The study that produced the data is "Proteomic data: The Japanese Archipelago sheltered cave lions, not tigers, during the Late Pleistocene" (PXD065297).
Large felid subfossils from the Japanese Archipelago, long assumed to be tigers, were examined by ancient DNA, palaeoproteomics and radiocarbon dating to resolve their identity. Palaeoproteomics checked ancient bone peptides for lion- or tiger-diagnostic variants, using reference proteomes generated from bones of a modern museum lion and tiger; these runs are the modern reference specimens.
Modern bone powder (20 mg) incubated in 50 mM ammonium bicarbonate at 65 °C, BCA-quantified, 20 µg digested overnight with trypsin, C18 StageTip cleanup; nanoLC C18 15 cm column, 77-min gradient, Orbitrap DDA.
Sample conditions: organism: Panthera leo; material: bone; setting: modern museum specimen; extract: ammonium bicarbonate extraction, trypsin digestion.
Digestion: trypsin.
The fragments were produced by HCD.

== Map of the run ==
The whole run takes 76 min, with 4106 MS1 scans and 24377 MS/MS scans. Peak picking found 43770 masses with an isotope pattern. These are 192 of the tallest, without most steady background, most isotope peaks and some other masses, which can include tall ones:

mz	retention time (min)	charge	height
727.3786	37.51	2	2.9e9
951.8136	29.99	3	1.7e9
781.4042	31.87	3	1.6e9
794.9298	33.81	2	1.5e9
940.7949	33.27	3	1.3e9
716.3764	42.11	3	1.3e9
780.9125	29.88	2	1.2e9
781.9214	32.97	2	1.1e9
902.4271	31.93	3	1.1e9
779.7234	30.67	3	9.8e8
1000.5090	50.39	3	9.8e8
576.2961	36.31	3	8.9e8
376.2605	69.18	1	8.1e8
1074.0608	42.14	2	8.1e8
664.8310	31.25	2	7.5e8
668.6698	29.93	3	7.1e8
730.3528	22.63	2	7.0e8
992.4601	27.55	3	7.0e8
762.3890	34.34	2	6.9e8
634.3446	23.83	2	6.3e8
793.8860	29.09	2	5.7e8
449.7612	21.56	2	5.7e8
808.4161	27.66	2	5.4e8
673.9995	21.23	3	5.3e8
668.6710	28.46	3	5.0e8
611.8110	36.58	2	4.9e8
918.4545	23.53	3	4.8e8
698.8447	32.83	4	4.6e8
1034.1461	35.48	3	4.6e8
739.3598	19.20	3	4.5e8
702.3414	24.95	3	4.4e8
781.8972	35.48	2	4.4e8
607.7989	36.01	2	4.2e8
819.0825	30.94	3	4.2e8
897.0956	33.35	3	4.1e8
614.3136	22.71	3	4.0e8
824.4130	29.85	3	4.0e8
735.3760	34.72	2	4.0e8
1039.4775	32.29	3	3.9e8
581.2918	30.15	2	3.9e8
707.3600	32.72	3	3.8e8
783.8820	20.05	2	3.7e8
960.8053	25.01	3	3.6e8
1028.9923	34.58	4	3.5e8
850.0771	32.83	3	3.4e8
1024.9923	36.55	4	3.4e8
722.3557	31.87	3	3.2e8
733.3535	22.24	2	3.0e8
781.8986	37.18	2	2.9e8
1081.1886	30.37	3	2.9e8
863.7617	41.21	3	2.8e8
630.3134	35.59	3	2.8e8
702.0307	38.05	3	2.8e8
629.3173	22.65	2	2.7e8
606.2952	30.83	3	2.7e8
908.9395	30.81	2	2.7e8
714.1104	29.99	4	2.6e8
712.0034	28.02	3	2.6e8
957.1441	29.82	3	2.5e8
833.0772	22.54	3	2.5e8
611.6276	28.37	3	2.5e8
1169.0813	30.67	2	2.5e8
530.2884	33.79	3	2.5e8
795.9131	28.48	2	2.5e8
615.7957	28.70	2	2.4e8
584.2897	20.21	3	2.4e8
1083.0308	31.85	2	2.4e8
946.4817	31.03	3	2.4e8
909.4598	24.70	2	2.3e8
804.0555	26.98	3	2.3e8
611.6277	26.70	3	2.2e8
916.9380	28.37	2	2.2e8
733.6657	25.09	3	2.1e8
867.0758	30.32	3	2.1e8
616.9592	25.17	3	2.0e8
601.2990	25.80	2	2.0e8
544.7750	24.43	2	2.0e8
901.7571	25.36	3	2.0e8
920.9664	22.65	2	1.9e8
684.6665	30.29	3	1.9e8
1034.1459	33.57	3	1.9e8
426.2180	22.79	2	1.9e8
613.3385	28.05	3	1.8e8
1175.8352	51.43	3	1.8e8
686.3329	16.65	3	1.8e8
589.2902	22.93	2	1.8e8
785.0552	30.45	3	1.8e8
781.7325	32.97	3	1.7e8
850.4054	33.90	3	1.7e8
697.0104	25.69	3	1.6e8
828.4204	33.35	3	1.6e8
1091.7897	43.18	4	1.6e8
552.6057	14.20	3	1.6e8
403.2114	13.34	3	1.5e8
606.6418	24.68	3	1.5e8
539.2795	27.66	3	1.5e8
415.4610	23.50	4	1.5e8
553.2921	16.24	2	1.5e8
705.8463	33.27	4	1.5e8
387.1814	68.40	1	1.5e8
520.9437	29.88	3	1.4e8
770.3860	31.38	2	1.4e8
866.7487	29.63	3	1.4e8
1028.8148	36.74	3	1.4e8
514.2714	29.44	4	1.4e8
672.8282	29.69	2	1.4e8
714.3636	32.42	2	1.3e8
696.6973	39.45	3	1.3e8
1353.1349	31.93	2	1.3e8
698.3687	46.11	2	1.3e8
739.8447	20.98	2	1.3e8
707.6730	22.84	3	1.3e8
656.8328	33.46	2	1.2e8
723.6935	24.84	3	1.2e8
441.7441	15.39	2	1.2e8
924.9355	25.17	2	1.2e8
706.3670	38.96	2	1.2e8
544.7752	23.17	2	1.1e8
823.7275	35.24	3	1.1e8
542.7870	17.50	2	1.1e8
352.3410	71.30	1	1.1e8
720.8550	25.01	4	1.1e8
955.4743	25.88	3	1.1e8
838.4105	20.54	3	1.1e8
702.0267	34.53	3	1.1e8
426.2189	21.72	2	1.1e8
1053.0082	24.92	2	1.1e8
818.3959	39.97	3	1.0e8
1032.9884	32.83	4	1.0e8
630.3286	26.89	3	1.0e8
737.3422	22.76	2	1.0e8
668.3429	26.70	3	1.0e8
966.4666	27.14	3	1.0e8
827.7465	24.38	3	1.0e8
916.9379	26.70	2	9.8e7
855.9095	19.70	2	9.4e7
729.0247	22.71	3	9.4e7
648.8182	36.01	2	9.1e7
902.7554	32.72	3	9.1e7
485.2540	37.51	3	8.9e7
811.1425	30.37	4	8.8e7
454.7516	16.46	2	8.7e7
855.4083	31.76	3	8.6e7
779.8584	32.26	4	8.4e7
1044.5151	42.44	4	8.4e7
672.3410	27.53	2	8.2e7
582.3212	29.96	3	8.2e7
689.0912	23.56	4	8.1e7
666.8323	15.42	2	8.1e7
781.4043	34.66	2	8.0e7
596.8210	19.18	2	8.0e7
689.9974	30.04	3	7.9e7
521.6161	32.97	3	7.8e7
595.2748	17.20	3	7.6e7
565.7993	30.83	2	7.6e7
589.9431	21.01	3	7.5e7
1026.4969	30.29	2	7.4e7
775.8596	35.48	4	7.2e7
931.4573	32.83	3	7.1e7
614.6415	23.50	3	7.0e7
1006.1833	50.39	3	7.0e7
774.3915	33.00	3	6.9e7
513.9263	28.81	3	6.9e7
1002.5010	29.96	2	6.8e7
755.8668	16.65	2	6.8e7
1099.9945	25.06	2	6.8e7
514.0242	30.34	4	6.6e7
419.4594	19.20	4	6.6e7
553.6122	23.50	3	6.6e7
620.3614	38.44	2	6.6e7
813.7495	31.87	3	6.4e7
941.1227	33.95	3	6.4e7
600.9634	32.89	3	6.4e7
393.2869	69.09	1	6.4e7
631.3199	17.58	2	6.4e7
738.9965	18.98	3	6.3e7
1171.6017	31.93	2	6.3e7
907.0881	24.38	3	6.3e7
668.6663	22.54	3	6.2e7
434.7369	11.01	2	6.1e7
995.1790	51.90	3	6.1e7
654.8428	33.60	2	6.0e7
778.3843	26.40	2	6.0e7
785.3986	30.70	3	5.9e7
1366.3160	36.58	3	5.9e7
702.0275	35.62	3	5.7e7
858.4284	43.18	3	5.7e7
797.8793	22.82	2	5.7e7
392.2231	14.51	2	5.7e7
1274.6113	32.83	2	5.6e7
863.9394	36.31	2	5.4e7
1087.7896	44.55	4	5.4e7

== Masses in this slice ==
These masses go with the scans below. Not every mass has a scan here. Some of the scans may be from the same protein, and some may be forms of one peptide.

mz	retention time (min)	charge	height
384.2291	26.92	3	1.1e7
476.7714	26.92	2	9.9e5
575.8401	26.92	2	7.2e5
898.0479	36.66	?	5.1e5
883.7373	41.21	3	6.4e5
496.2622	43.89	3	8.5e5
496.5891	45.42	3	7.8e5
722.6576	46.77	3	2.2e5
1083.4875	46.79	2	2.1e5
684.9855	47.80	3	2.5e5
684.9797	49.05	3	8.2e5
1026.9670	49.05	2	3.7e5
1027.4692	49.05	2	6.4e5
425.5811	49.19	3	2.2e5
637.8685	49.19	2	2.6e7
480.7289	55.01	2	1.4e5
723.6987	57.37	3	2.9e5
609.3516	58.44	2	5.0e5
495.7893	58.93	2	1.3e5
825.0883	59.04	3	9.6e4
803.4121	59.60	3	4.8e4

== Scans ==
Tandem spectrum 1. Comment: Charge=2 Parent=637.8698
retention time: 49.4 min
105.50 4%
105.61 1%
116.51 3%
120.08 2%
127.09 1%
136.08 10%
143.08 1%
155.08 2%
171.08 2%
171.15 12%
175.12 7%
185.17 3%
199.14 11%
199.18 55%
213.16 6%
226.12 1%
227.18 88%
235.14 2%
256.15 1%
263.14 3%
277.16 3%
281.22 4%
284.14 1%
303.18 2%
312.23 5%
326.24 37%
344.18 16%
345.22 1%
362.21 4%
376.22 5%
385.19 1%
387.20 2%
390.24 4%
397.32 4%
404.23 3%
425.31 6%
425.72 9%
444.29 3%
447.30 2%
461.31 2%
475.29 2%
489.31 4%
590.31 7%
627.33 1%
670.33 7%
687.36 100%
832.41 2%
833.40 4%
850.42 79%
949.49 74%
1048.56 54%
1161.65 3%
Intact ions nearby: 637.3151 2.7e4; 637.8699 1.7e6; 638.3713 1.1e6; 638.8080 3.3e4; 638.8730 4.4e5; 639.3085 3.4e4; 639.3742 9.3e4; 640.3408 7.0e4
Labelled peaks:
ion	m/z
Imm-Y	136.08
internal VV-CO	171.15
y1	175.12
internal LV-CO	185.17
internal VV	199.14
a2	199.18
internal LV	213.16
b2	227.18
internal VY-CO	235.14
internal PW-CO	256.15
internal VY	263.14
internal PW	284.14
y2	303.18
internal LVV	312.23
b3	326.24
y5++	344.18
internal VVY	362.21
internal PWT	385.19
y3-NH3	387.20
a4	397.32
y3	404.23
b4	425.31
y6++	425.72
internal LVVY	475.29
y4	590.31
y5-NH3	670.33
y5	687.36
y6-H2O	832.41
y6-NH3	833.40
y6	850.42
y7	949.49
y8	1048.56
y9	1161.65
Sequence: LLVVYPWTQR, probability 0.99

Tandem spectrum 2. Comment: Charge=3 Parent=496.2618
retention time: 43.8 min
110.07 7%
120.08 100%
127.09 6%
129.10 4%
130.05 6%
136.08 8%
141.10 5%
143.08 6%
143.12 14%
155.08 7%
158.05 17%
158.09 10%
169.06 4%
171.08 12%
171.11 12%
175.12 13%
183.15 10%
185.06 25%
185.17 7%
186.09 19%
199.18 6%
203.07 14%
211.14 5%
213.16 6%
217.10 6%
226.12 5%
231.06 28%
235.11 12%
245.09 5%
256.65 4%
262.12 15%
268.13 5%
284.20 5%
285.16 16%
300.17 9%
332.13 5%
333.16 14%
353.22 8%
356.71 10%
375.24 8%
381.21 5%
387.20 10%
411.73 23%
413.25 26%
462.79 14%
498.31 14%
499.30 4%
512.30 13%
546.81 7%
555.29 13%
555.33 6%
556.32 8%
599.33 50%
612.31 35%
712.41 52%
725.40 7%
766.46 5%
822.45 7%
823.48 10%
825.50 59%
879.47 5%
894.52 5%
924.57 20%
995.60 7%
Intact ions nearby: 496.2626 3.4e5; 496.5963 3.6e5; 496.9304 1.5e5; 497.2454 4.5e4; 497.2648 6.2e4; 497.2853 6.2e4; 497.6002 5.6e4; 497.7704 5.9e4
Labelled peaks:
ion	m/z
Imm-H	110.07
Imm-F	120.08
internal AV-CO	143.12
y1-NH3	158.09
internal AV	171.11
y1	175.12
internal VL-CO	185.17
internal NA	186.09
a2	203.07
internal VL	213.16
b2	231.06
y4++	256.65
internal FN	262.12
internal AVL	284.20
internal NAV	285.16
y5++	300.17
internal FNA	333.16
y6++	356.71
y3	375.24
y7++	413.25
y8++	462.79
y9++	498.31
y4	512.30
y10-NH3++	546.81
y10++	555.33
y5	599.33
y6	712.41
y7	825.50
y8	924.57
y9	995.60
Sequence: DDFNAVLLSHTVR, probability 0.99

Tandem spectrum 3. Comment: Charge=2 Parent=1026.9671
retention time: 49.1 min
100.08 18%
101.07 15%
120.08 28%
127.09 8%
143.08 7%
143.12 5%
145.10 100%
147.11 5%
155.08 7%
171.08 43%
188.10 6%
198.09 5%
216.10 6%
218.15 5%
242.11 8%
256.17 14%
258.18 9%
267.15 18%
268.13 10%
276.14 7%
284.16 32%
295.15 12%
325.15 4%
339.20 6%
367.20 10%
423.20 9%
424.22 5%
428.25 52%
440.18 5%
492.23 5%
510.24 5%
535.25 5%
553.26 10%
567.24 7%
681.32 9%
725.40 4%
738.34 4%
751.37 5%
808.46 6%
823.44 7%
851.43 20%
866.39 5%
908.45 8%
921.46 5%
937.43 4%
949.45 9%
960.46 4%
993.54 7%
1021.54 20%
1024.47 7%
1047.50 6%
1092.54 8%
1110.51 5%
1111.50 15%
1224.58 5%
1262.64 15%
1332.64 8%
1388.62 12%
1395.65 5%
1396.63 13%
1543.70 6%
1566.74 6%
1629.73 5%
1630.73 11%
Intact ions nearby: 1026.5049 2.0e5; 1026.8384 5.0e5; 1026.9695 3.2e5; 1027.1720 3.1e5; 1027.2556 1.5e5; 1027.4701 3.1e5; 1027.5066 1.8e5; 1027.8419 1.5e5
Labelled peaks:
ion	m/z
Imm-Q	101.07
Imm-F	120.08
y1	147.11
y2	218.15
a2	267.15
b2	295.15
b3	423.20
b4-H2O	492.23
b4	510.24
y5	567.24
y7	751.37
y8	866.39
y9	937.43
y10-CH4SO	960.46
y10	1024.47
y11-CH4SO	1047.50
y11	1111.50
y12	1224.58
y14-CH4SO	1332.64
y14	1396.63
y15	1543.70
y16-CH4SO	1566.74
y16	1630.73
Sequence: FFQSFGDLSSADAIM(ox)SN(deam)AK, probability 0.95

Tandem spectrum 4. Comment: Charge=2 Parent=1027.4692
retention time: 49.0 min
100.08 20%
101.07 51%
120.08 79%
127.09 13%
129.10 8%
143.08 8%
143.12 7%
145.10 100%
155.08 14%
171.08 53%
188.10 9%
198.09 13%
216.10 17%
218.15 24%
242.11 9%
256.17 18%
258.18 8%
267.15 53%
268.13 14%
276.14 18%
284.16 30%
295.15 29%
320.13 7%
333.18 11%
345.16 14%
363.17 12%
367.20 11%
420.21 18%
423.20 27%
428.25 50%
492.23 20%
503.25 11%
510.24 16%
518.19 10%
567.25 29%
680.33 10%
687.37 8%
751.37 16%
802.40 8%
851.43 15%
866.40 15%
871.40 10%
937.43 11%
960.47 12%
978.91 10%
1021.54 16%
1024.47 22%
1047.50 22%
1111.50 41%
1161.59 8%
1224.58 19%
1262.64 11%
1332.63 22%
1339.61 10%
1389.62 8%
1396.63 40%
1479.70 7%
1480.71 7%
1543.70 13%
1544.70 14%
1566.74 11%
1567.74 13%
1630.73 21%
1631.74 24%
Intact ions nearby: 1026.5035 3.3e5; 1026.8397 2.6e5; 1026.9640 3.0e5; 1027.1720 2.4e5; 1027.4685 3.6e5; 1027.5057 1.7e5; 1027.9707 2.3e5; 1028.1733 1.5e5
Labelled peaks:
ion	m/z
Imm-Q	101.07
Imm-F	120.08
y1-H2O	129.10
internal QS-CO	188.10
internal QS-H2O	198.09
internal QS	216.10
y2	218.15
a2	267.15
internal FQ	276.14
b2	295.15
internal FGD	320.13
y3	333.18
internal FQS-H2O	345.16
internal FQS	363.17
y4	420.21
b3	423.20
b4-H2O	492.23
y5-CH4SO	503.25
b4	510.24
y5	567.25
y6	680.33
y7-CH4SO	687.37
y7	751.37
y8-CH4SO	802.40
y8	866.40
y9	937.43
y10-CH4SO	960.47
y10	1024.47
y11-CH4SO	1047.50
y11	1111.50
y12	1224.58
y14-CH4SO	1332.63
y13	1339.61
y14	1396.63
y15-CH4SO	1479.70
y15-CH4SO M+1	1480.71
y15	1543.70
y15 M+1	1544.70
y16-CH4SO	1566.74
y16-CH4SO M+1	1567.74
y16	1630.73
y16 M+1	1631.74
Sequence: FFQSFGDLSSADAIM(ox)SN(deam)AK isolated at M+1, probability 0.90

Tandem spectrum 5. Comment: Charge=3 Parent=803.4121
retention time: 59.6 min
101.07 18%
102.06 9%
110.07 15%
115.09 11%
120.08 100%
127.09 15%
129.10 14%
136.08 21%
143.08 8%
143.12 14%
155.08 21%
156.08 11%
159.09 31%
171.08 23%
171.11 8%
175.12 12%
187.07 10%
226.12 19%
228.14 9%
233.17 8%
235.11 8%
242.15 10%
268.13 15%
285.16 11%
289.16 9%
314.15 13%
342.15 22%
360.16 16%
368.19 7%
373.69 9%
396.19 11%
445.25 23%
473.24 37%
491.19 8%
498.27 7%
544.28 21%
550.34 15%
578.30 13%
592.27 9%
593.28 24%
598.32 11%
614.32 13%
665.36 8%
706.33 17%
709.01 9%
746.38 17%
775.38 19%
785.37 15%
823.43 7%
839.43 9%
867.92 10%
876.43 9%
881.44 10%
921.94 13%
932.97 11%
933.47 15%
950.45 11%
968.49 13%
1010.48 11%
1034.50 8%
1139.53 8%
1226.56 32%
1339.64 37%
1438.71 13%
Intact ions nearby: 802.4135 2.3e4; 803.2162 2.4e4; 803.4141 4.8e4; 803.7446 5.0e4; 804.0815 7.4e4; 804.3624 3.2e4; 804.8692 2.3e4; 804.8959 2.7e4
Labelled peaks:
ion	m/z
Imm-Q	101.07
Imm-E	102.06
Imm-F	120.08
y1-H2O	129.10
internal NAV	285.16
internal QNA	314.15
b3-H2O	342.15
b3	360.16
a4	445.25
b4	473.24
b5	544.28
y4	550.34
y5	665.36
y15-NH3++	867.92
y15++	876.43
y7	881.44
y16++	932.97
y16++ M+1	933.47
y17++	968.49
y8	1010.48
y9	1139.53
y10	1226.56
y11	1339.64
y12	1438.71
Sequence: (pyro)-QTFLALQNAVLSEETDDFKQK, probability 0.99

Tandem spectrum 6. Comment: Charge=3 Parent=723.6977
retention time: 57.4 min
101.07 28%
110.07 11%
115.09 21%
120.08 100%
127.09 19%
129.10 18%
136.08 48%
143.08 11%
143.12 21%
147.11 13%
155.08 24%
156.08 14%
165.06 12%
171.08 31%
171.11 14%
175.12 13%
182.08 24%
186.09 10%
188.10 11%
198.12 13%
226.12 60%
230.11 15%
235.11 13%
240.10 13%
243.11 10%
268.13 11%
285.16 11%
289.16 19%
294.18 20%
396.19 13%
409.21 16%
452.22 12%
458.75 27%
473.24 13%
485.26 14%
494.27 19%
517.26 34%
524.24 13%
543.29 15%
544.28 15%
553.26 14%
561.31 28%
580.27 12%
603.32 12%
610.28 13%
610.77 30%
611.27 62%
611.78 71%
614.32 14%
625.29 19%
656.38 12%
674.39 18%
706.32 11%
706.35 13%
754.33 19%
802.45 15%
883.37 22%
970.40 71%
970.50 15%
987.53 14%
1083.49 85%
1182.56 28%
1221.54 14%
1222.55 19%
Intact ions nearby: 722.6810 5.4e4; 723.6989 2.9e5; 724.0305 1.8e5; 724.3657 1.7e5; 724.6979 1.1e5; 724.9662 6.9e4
Labelled peaks:
ion	m/z
a1	101.07
Imm-F	120.08
y1-H2O	129.10
internal AV-CO	143.12
y1	147.11
internal AV	171.11
internal NA	186.09
b2	230.11
internal QN	243.11
internal NAV	285.16
y2	294.18
y3	409.21
b4-NH3	473.24
y4	524.24
b5-H2O	543.29
b5-NH3	544.28
b5	561.31
y5	625.29
b6-H2O	656.38
b6	674.39
y6	754.33
b7	802.45
y7	883.37
y8	970.40
b9	987.53
y9	1083.49
y10	1182.56
Sequence: QTFLALQNAVLSEETDDFK, probability 0.99

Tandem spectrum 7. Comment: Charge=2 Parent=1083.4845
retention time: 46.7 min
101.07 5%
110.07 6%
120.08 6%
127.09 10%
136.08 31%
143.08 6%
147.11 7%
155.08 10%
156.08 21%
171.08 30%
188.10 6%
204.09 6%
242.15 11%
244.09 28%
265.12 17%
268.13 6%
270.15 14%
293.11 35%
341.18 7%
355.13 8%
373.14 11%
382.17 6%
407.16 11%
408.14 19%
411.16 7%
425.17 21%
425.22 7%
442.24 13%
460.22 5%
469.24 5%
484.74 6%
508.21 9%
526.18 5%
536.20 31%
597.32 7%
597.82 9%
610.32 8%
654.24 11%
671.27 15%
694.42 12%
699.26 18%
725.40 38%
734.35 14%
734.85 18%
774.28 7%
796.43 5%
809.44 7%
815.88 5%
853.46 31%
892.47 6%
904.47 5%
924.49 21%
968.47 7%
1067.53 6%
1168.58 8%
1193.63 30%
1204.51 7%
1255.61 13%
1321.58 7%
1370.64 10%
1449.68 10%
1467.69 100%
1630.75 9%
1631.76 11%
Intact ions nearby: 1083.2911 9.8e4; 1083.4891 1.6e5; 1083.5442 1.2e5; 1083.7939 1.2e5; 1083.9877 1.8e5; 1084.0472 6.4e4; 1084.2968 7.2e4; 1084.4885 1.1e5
Labelled peaks:
ion	m/z
Imm-Q	101.07
Imm-F	120.08
Imm-Y	136.08
y1	147.11
internal DQ	244.09
a2	265.12
b2	293.11
internal EDQ-H2O	355.13
internal EDQ	373.14
internal DQY	407.16
b3	408.14
a4	508.21
b4	536.20
a5	671.27
y6	694.42
b5	699.26
y13++	734.35
y13++ M+1	734.85
y7	809.44
y14++	815.88
y9	1067.53
y10	1168.58
y11	1255.61
y12	1370.64
y13-H2O	1449.68
y13	1467.69
y14	1630.75
y14 M+1	1631.76
Sequence: YEDQYPDSTEEDFTSLVK, probability 0.90

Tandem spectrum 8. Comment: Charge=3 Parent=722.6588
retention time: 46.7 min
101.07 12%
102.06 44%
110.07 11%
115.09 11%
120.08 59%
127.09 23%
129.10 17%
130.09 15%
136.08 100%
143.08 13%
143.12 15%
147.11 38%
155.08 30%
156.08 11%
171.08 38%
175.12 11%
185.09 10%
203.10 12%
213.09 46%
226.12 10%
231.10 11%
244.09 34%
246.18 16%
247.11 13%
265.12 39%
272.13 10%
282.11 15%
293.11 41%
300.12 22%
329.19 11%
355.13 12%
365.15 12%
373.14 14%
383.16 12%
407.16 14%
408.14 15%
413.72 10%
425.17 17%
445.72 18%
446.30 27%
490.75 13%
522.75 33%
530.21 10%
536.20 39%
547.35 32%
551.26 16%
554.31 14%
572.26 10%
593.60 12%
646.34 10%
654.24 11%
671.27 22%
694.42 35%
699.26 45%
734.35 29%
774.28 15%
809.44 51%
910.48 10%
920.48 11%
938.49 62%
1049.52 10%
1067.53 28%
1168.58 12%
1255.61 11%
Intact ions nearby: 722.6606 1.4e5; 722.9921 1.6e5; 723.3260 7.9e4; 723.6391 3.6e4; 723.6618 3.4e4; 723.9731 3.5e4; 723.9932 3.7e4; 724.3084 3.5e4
Same neutral mass as scan 7, in a different charge state and at about the same time. Shared peaks include scan 7's b5, y1, y6, y7, y9, y10, y11 and y13++.
Labelled peaks:
ion	m/z
Imm-Q	101.07
Imm-E	102.06
Imm-F	120.08
y1-H2O	129.10
y1-NH3	130.09
Imm-Y	136.08
y1	147.11
internal PD-CO	185.09
internal TE-CO	203.10
internal PD	213.09
internal TE	231.10
internal DQ	244.09
y2	246.18
a2	265.12
internal PDS-H2O	282.11
b2	293.11
internal PDS	300.12
internal EDQ-H2O	355.13
internal EDQ	373.14
internal DQY	407.16
b3	408.14
y4	446.30
internal PDSTE	530.21
b4	536.20
y5	547.35
a5	671.27
y6	694.42
b5	699.26
y13++	734.35
y7	809.44
y8-H2O	920.48
y8	938.49
y9-H2O	1049.52
y9	1067.53
y10	1168.58
y11	1255.61
Sequence: YEDQYPDSTEEDFTSLVK, probability 0.90

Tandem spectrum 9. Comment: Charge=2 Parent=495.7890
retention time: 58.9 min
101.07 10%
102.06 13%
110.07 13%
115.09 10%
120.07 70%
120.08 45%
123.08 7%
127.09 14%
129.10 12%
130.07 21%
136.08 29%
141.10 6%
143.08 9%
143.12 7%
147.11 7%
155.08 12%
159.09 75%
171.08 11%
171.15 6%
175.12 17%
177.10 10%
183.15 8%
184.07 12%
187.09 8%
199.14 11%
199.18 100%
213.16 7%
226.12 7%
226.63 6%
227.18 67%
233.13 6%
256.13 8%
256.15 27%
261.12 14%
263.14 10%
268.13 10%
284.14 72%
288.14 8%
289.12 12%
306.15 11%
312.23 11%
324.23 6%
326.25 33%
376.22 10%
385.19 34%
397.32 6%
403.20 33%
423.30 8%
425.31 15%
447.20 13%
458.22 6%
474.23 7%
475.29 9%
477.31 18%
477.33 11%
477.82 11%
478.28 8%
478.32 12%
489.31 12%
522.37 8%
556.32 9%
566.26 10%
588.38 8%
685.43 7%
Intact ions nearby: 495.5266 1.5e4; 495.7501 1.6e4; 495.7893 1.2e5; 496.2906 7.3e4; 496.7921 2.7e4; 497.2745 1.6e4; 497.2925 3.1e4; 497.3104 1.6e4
Against scan 1, the neutral mass is about 284.16 Da lighter. Shared peaks include that scan's b2, b3 and b4. Moved by the same mass: that scan's y3 to 120.07 (y1 here), y4 to 306.15 (y2 here), y5 to 403.20 (y3 here), y6 to 566.26 (y4 here).
Labelled peaks:
ion	m/z
y1-H2O	102.06
y1	120.07
Imm-Y	136.08
Imm-W	159.09
internal VV-CO	171.15
internal VV	199.14
a2	199.18
internal LV	213.16
b2	227.18
internal YP-CO	233.13
internal PW-CO	256.15
internal YP	261.12
internal VY	263.14
internal PW	284.14
y2-H2O	288.14
y2	306.15
internal LVV	312.23
b3	326.25
y3-H2O	385.19
a4	397.32
y3	403.20
b4	425.31
internal YPW	447.20
internal LVVY	475.29
y4	566.26
b5	588.38
b6	685.43
Sequence: LLVVYPWT, probability 0.99

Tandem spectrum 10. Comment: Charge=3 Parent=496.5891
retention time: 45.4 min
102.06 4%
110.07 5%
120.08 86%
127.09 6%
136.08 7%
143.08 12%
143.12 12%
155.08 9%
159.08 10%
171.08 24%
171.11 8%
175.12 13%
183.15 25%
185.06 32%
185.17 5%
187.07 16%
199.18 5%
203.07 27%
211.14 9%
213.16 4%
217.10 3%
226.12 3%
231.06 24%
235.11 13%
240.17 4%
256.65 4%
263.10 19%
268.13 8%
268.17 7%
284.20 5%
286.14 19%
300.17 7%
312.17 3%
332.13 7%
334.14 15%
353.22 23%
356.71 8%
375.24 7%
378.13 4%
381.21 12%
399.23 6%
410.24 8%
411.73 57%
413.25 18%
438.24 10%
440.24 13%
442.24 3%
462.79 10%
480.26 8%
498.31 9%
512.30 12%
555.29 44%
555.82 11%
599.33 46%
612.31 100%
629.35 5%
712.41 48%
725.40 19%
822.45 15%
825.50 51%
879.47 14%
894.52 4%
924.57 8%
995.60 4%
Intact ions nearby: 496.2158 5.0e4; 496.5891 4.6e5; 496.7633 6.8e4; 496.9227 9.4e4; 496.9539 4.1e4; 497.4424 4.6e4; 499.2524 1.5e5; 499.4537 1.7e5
Against scan 2, the neutral mass is about 0.98 Da heavier. Shared peaks include scan 2's y6, y6++, y7, y7++, y8, y8++, y9 and y9++. Shifted by that mass, divided by the ion's charge: scan 2's y10++ to 555.82.
Labelled peaks:
ion	m/z
Imm-H	110.07
Imm-F	120.08
y1	175.12
a2	203.07
b2	231.06
y4++	256.65
internal AVL	284.20
internal N(deam)AV	286.14
y5++	300.17
internal FN(deam)A	334.14
y6++	356.71
y3	375.24
b3	378.13
internal N(deam)AVL	399.23
y7++	413.25
y8++	462.79
y9++	498.31
y4	512.30
y10++	555.82
y5	599.33
y11++	629.35
y6	712.41
y7	825.50
y8	924.57
y9	995.60
Sequence: DDFN(deam)AVLLSHTVR, probability 0.99

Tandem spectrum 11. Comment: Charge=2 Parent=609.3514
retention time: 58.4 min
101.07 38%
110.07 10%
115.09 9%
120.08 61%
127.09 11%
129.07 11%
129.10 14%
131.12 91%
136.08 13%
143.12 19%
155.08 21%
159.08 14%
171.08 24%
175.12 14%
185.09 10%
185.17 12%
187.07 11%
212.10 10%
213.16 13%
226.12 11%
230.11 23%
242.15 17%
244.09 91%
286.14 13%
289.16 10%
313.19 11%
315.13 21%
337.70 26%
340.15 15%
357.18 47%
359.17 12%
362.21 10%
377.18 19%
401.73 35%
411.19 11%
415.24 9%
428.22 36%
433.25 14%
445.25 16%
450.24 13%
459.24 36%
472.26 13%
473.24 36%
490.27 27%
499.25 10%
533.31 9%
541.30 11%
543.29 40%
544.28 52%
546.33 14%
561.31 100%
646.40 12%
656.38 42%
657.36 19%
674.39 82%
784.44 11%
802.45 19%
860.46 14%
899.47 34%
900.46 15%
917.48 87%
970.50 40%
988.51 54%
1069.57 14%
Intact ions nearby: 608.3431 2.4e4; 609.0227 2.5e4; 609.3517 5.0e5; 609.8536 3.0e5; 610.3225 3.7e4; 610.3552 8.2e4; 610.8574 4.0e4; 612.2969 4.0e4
Compared with scan 6, the neutral mass is about 951.38 Da lighter. Shared peaks include scan 6's b2, b5, b6 and b7.
Labelled peaks:
ion	m/z
a1	101.07
Imm-F	120.08
b2-H2O	212.10
y2-H2O	213.16
b2	230.11
internal LQ	242.15
internal ALQ	313.19
b3-H2O	359.17
internal TFL	362.21
b3	377.18
internal TFLA	433.25
b4-H2O	472.26
b4-NH3	473.24
b4	490.27
a5	533.31
b5-H2O	543.29
b5-NH3	544.28
b5	561.31
a6	646.40
b6-H2O	656.38
b6-NH3	657.36
b6	674.39
b7-H2O	784.44
b7	802.45
b8-NH3	899.47
b9-NH3	970.50
b10-NH3	1069.57
Sequence: QTFLALQNAVL, probability 0.99

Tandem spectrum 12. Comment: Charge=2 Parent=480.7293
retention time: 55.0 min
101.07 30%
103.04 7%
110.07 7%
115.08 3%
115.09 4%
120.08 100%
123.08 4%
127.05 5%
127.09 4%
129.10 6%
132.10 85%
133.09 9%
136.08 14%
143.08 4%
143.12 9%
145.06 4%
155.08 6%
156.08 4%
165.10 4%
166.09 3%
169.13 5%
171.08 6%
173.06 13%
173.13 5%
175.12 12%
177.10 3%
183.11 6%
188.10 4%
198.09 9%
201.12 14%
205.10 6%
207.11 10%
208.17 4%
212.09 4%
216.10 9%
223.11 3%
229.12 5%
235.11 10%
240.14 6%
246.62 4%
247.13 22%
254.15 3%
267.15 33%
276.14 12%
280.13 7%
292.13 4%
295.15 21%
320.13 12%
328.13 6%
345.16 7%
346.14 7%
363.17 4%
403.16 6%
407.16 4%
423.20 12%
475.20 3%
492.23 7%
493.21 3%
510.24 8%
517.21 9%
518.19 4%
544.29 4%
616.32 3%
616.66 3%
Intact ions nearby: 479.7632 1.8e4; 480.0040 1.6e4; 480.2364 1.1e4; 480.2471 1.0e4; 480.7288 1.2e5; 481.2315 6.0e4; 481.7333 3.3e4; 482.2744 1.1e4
Against scan 3, this peptide measures about 1092.48 Da lighter. Recurring here: that scan's b2, b3 and b4.
Labelled peaks:
ion	m/z
Imm-Q	101.07
Imm-F	120.08
y1	132.10
internal GD-CO	145.06
internal GD	173.06
internal FG-CO	177.10
internal QS-CO	188.10
internal QS-H2O	198.09
internal FG	205.10
internal SF-CO	207.11
internal QS	216.10
y2-H2O	229.12
internal SF	235.11
y2	247.13
a2	267.15
internal FQ	276.14
internal SFG	292.13
b2	295.15
internal FGD	320.13
internal FQS-H2O	345.16
internal FQS	363.17
internal SFGD	407.16
b3	423.20
b4-H2O	492.23
b4-NH3	493.21
b4	510.24
Sequence: FFQSFGDL, probability 0.95

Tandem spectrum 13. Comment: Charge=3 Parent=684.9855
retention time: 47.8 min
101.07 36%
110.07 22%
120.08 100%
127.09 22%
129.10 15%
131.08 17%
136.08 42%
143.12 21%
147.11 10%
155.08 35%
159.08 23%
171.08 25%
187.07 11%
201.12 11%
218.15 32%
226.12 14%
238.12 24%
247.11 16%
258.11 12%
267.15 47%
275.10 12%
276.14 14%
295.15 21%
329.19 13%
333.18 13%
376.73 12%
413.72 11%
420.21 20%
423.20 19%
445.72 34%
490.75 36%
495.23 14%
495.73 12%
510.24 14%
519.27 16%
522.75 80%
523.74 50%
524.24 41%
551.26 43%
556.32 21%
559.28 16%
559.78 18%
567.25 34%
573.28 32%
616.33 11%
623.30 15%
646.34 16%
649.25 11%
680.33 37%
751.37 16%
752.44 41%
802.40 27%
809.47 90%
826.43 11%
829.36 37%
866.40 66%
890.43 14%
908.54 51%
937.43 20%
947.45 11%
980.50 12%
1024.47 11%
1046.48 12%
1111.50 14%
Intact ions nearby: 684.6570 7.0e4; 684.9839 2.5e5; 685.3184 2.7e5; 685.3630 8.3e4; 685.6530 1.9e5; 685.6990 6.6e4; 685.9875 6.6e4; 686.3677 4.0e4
Same neutral mass as scan 3, in a different charge state. Recurring here: that scan's y1, y2, y5, y7, y8, y9, y10 and y11.
Labelled peaks:
ion	m/z
Imm-Q	101.07
Imm-F	120.08
y1-H2O	129.10
y1	147.11
y2-NH3	201.12
y2	218.15
internal ADA	258.11
a2	267.15
b2	295.15
y3	333.18
y4	420.21
b3	423.20
b4	510.24
y5	567.25
y6-CH4SO	616.33
y6	680.33
y7	751.37
y8-CH4SO	802.40
b7	829.36
y8	866.40
y9	937.43
y10	1024.47
y11	1111.50
Sequence: FFQSFGDLSSADAIM(ox)SN(deam)AK, probability 0.99

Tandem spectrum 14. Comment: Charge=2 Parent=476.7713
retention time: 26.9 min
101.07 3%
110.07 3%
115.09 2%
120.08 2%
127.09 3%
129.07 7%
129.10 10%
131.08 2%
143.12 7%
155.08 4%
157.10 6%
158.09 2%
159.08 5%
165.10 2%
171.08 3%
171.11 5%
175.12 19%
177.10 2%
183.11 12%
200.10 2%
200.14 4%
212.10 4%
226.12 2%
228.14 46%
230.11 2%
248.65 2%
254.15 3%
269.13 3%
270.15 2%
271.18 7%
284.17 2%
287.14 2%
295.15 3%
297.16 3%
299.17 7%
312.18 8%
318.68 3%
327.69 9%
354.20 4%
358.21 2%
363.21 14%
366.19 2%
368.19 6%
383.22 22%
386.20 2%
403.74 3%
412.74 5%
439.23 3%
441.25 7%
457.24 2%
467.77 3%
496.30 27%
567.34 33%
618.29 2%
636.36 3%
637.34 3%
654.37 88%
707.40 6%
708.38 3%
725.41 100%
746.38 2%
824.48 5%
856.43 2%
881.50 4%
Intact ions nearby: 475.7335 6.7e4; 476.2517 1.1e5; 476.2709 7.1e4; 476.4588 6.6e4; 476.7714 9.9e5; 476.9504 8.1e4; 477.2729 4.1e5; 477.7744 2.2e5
Labelled peaks:
ion	m/z
a2	101.07
Imm-H	110.07
b2	129.07
internal GV-CO	129.10
internal AS-CO	131.08
internal VA-CO	143.12
internal GV	157.10
y1-NH3	158.09
internal AS	159.08
internal VA	171.11
y1	175.12
a3	200.14
internal ASA-H2O	212.10
b3	228.14
internal ASA	230.11
a4	271.18
y5++	284.17
y2-NH3	295.15
b4	299.17
y2	312.18
y6-H2O++	318.68
y6++	327.69
y7-H2O++	354.20
a5	358.21
y7++	363.21
y3-NH3	366.19
b5-H2O	368.19
y3	383.22
b5	386.20
y8-H2O++	403.74
y8++	412.74
b6-H2O	439.23
y9++	441.25
b6	457.24
parent-H2O++	467.77
y4	496.30
y5	567.34
y6-H2O	636.36
y6-NH3	637.34
y6	654.37
y7-H2O	707.40
y7-NH3	708.38
y7	725.41
y8	824.48
y9	881.50
Sequence: AGVASALAHR, probability 0.99

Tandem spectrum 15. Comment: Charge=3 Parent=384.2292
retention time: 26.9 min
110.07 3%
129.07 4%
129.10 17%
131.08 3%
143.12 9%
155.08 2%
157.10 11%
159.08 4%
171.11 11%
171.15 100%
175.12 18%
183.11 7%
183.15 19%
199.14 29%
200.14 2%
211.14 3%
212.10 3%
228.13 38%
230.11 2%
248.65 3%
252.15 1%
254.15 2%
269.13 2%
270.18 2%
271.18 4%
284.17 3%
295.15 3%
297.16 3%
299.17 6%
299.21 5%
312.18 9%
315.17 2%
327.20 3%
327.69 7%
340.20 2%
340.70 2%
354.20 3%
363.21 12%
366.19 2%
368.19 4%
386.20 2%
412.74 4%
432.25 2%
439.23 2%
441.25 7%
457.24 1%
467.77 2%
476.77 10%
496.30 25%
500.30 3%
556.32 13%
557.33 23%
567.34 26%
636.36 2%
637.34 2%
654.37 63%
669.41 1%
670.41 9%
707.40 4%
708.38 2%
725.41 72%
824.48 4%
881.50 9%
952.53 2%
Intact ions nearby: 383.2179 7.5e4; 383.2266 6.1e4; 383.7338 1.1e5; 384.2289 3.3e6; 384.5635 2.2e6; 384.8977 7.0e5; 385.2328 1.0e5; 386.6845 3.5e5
Relative to scan 14, this peptide measures about 198.14 Da heavier. The two peak together, so the shorter may have broken off the longer in the ion source. Shared peaks include scan 14's y6, y6++, y7, y7++, y8, y8++, y9 and y9++. Moved by the same mass: scan 14's b2 to 327.20 (b4 here).
Labelled peaks:
ion	m/z
Imm-H	110.07
internal AG	129.07
internal GV-CO	129.10
internal AS-CO	131.08
internal VA-CO	143.12
internal GV	157.10
internal AS	159.08
internal VA	171.11
a2	171.15
y1	175.12
b2	199.14
internal ASA-H2O	212.10
internal VAG	228.13
internal ASA	230.11
y4++	248.65
b3	270.18
y5++	284.17
y2-NH3	295.15
internal AGVA	299.17
a4	299.21
y2	312.18
internal GVAS	315.17
b4	327.20
y6++	327.69
y7-H2O++	354.20
y7++	363.21
y3-NH3	366.19
y8++	412.74
y9-H2O++	432.25
y9++	441.25
y10-H2O++	467.77
y10++	476.77
y4	496.30
y5	567.34
y6-H2O	636.36
y6-NH3	637.34
y6	654.37
y7-H2O	707.40
y7-NH3	708.38
y7	725.41
y8	824.48
y9	881.50
y10	952.53
Sequence: VVAGVASALAHR, probability 0.99

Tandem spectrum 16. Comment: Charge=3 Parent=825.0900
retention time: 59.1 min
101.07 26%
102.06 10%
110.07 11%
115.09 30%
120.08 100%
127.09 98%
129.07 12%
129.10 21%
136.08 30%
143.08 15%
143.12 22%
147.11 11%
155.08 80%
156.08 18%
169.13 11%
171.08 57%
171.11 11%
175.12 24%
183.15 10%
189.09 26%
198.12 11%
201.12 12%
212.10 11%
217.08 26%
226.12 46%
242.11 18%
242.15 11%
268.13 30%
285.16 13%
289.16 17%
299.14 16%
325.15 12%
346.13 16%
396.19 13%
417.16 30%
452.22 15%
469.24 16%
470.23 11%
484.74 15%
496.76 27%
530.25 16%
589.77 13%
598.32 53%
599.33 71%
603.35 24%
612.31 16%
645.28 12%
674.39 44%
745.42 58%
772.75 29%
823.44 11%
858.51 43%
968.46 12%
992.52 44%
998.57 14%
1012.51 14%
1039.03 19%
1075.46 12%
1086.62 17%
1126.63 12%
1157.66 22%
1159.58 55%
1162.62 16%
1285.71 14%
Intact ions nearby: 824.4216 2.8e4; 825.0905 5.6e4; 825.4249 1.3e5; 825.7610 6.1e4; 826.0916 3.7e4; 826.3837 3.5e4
Labelled peaks:
ion	m/z
Imm-Q	101.07
Imm-E	102.06
y1-H2O	129.10
y1	147.11
a2	189.09
b2	217.08
b3	346.13
b4	417.16
b5	530.25
y5	603.35
b6	645.28
y6	674.39
y7	745.42
y8	858.51
b10	1075.46
y10	1086.62
y11	1157.66
y12	1285.71
Sequence: SEEALDSSQQLQADILAATQNLK, probability 0.99

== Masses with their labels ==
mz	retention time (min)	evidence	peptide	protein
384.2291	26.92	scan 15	VVAGVASALAHR	HBB1 (or a close relative)
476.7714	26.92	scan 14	AGVASALAHR	HBB1 (or a close relative)
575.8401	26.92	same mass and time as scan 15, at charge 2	VVAGVASALAHR	HBB1 (or a close relative)
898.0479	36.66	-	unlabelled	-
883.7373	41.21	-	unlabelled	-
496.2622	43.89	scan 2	DDFNAVLLSHTVR	SPP1
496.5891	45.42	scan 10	DDFN(deam)AVLLSHTVR	SPP1
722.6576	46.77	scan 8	YEDQYPDSTEEDFTSLVK	SPP1
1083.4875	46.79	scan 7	YEDQYPDSTEEDFTSLVK	SPP1
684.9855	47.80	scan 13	FFQSFGDLSSADAIM(ox)SN(deam)AK	HBB1 (or a close relative)
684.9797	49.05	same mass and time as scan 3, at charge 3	FFQSFGDLSSADAIM(ox)SN(deam)AK	HBB1 (or a close relative)
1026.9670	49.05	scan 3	FFQSFGDLSSADAIM(ox)SN(deam)AK	HBB1 (or a close relative)
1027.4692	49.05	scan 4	FFQSFGDLSSADAIM(ox)SN(deam)AK isolated at M+1	HBB1 (or a close relative)
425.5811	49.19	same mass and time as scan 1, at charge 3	LLVVYPWTQR	HBB1 (or a close relative)
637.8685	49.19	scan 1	LLVVYPWTQR	HBB1 (or a close relative)
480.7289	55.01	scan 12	FFQSFGDL	HBB1 (or a close relative)
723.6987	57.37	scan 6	QTFLALQNAVLSEETDDFK	SPP1
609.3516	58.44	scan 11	QTFLALQNAVL	SPP1
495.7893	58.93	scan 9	LLVVYPWT	HBB1 (or a close relative)
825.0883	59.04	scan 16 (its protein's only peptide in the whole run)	SEEALDSSQQLQADILAATQNLK	TMEM119 (rests on one peptide)
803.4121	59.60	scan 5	(pyro)-QTFLALQNAVLSEETDDFKQK	SPP1

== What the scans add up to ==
- Scans 1, 3, 4, 9, 12, 13, 14 and 15: 6 peptides of Hemoglobin subunit beta-1 (HBB1, P68050, Panthera leo). These scans cover residues 31-59 and 133-144 of its 146 residues. 4 of the peptides could also come from a close relative.
- Scans 2, 5, 6, 7, 8, 10 and 11: 5 peptides of Secreted phosphoprotein 1 (SPP1, A0A8C8WTJ2, Panthera leo). These scans cover residues 52-72, 162-179 and 185-197 of its 300 residues.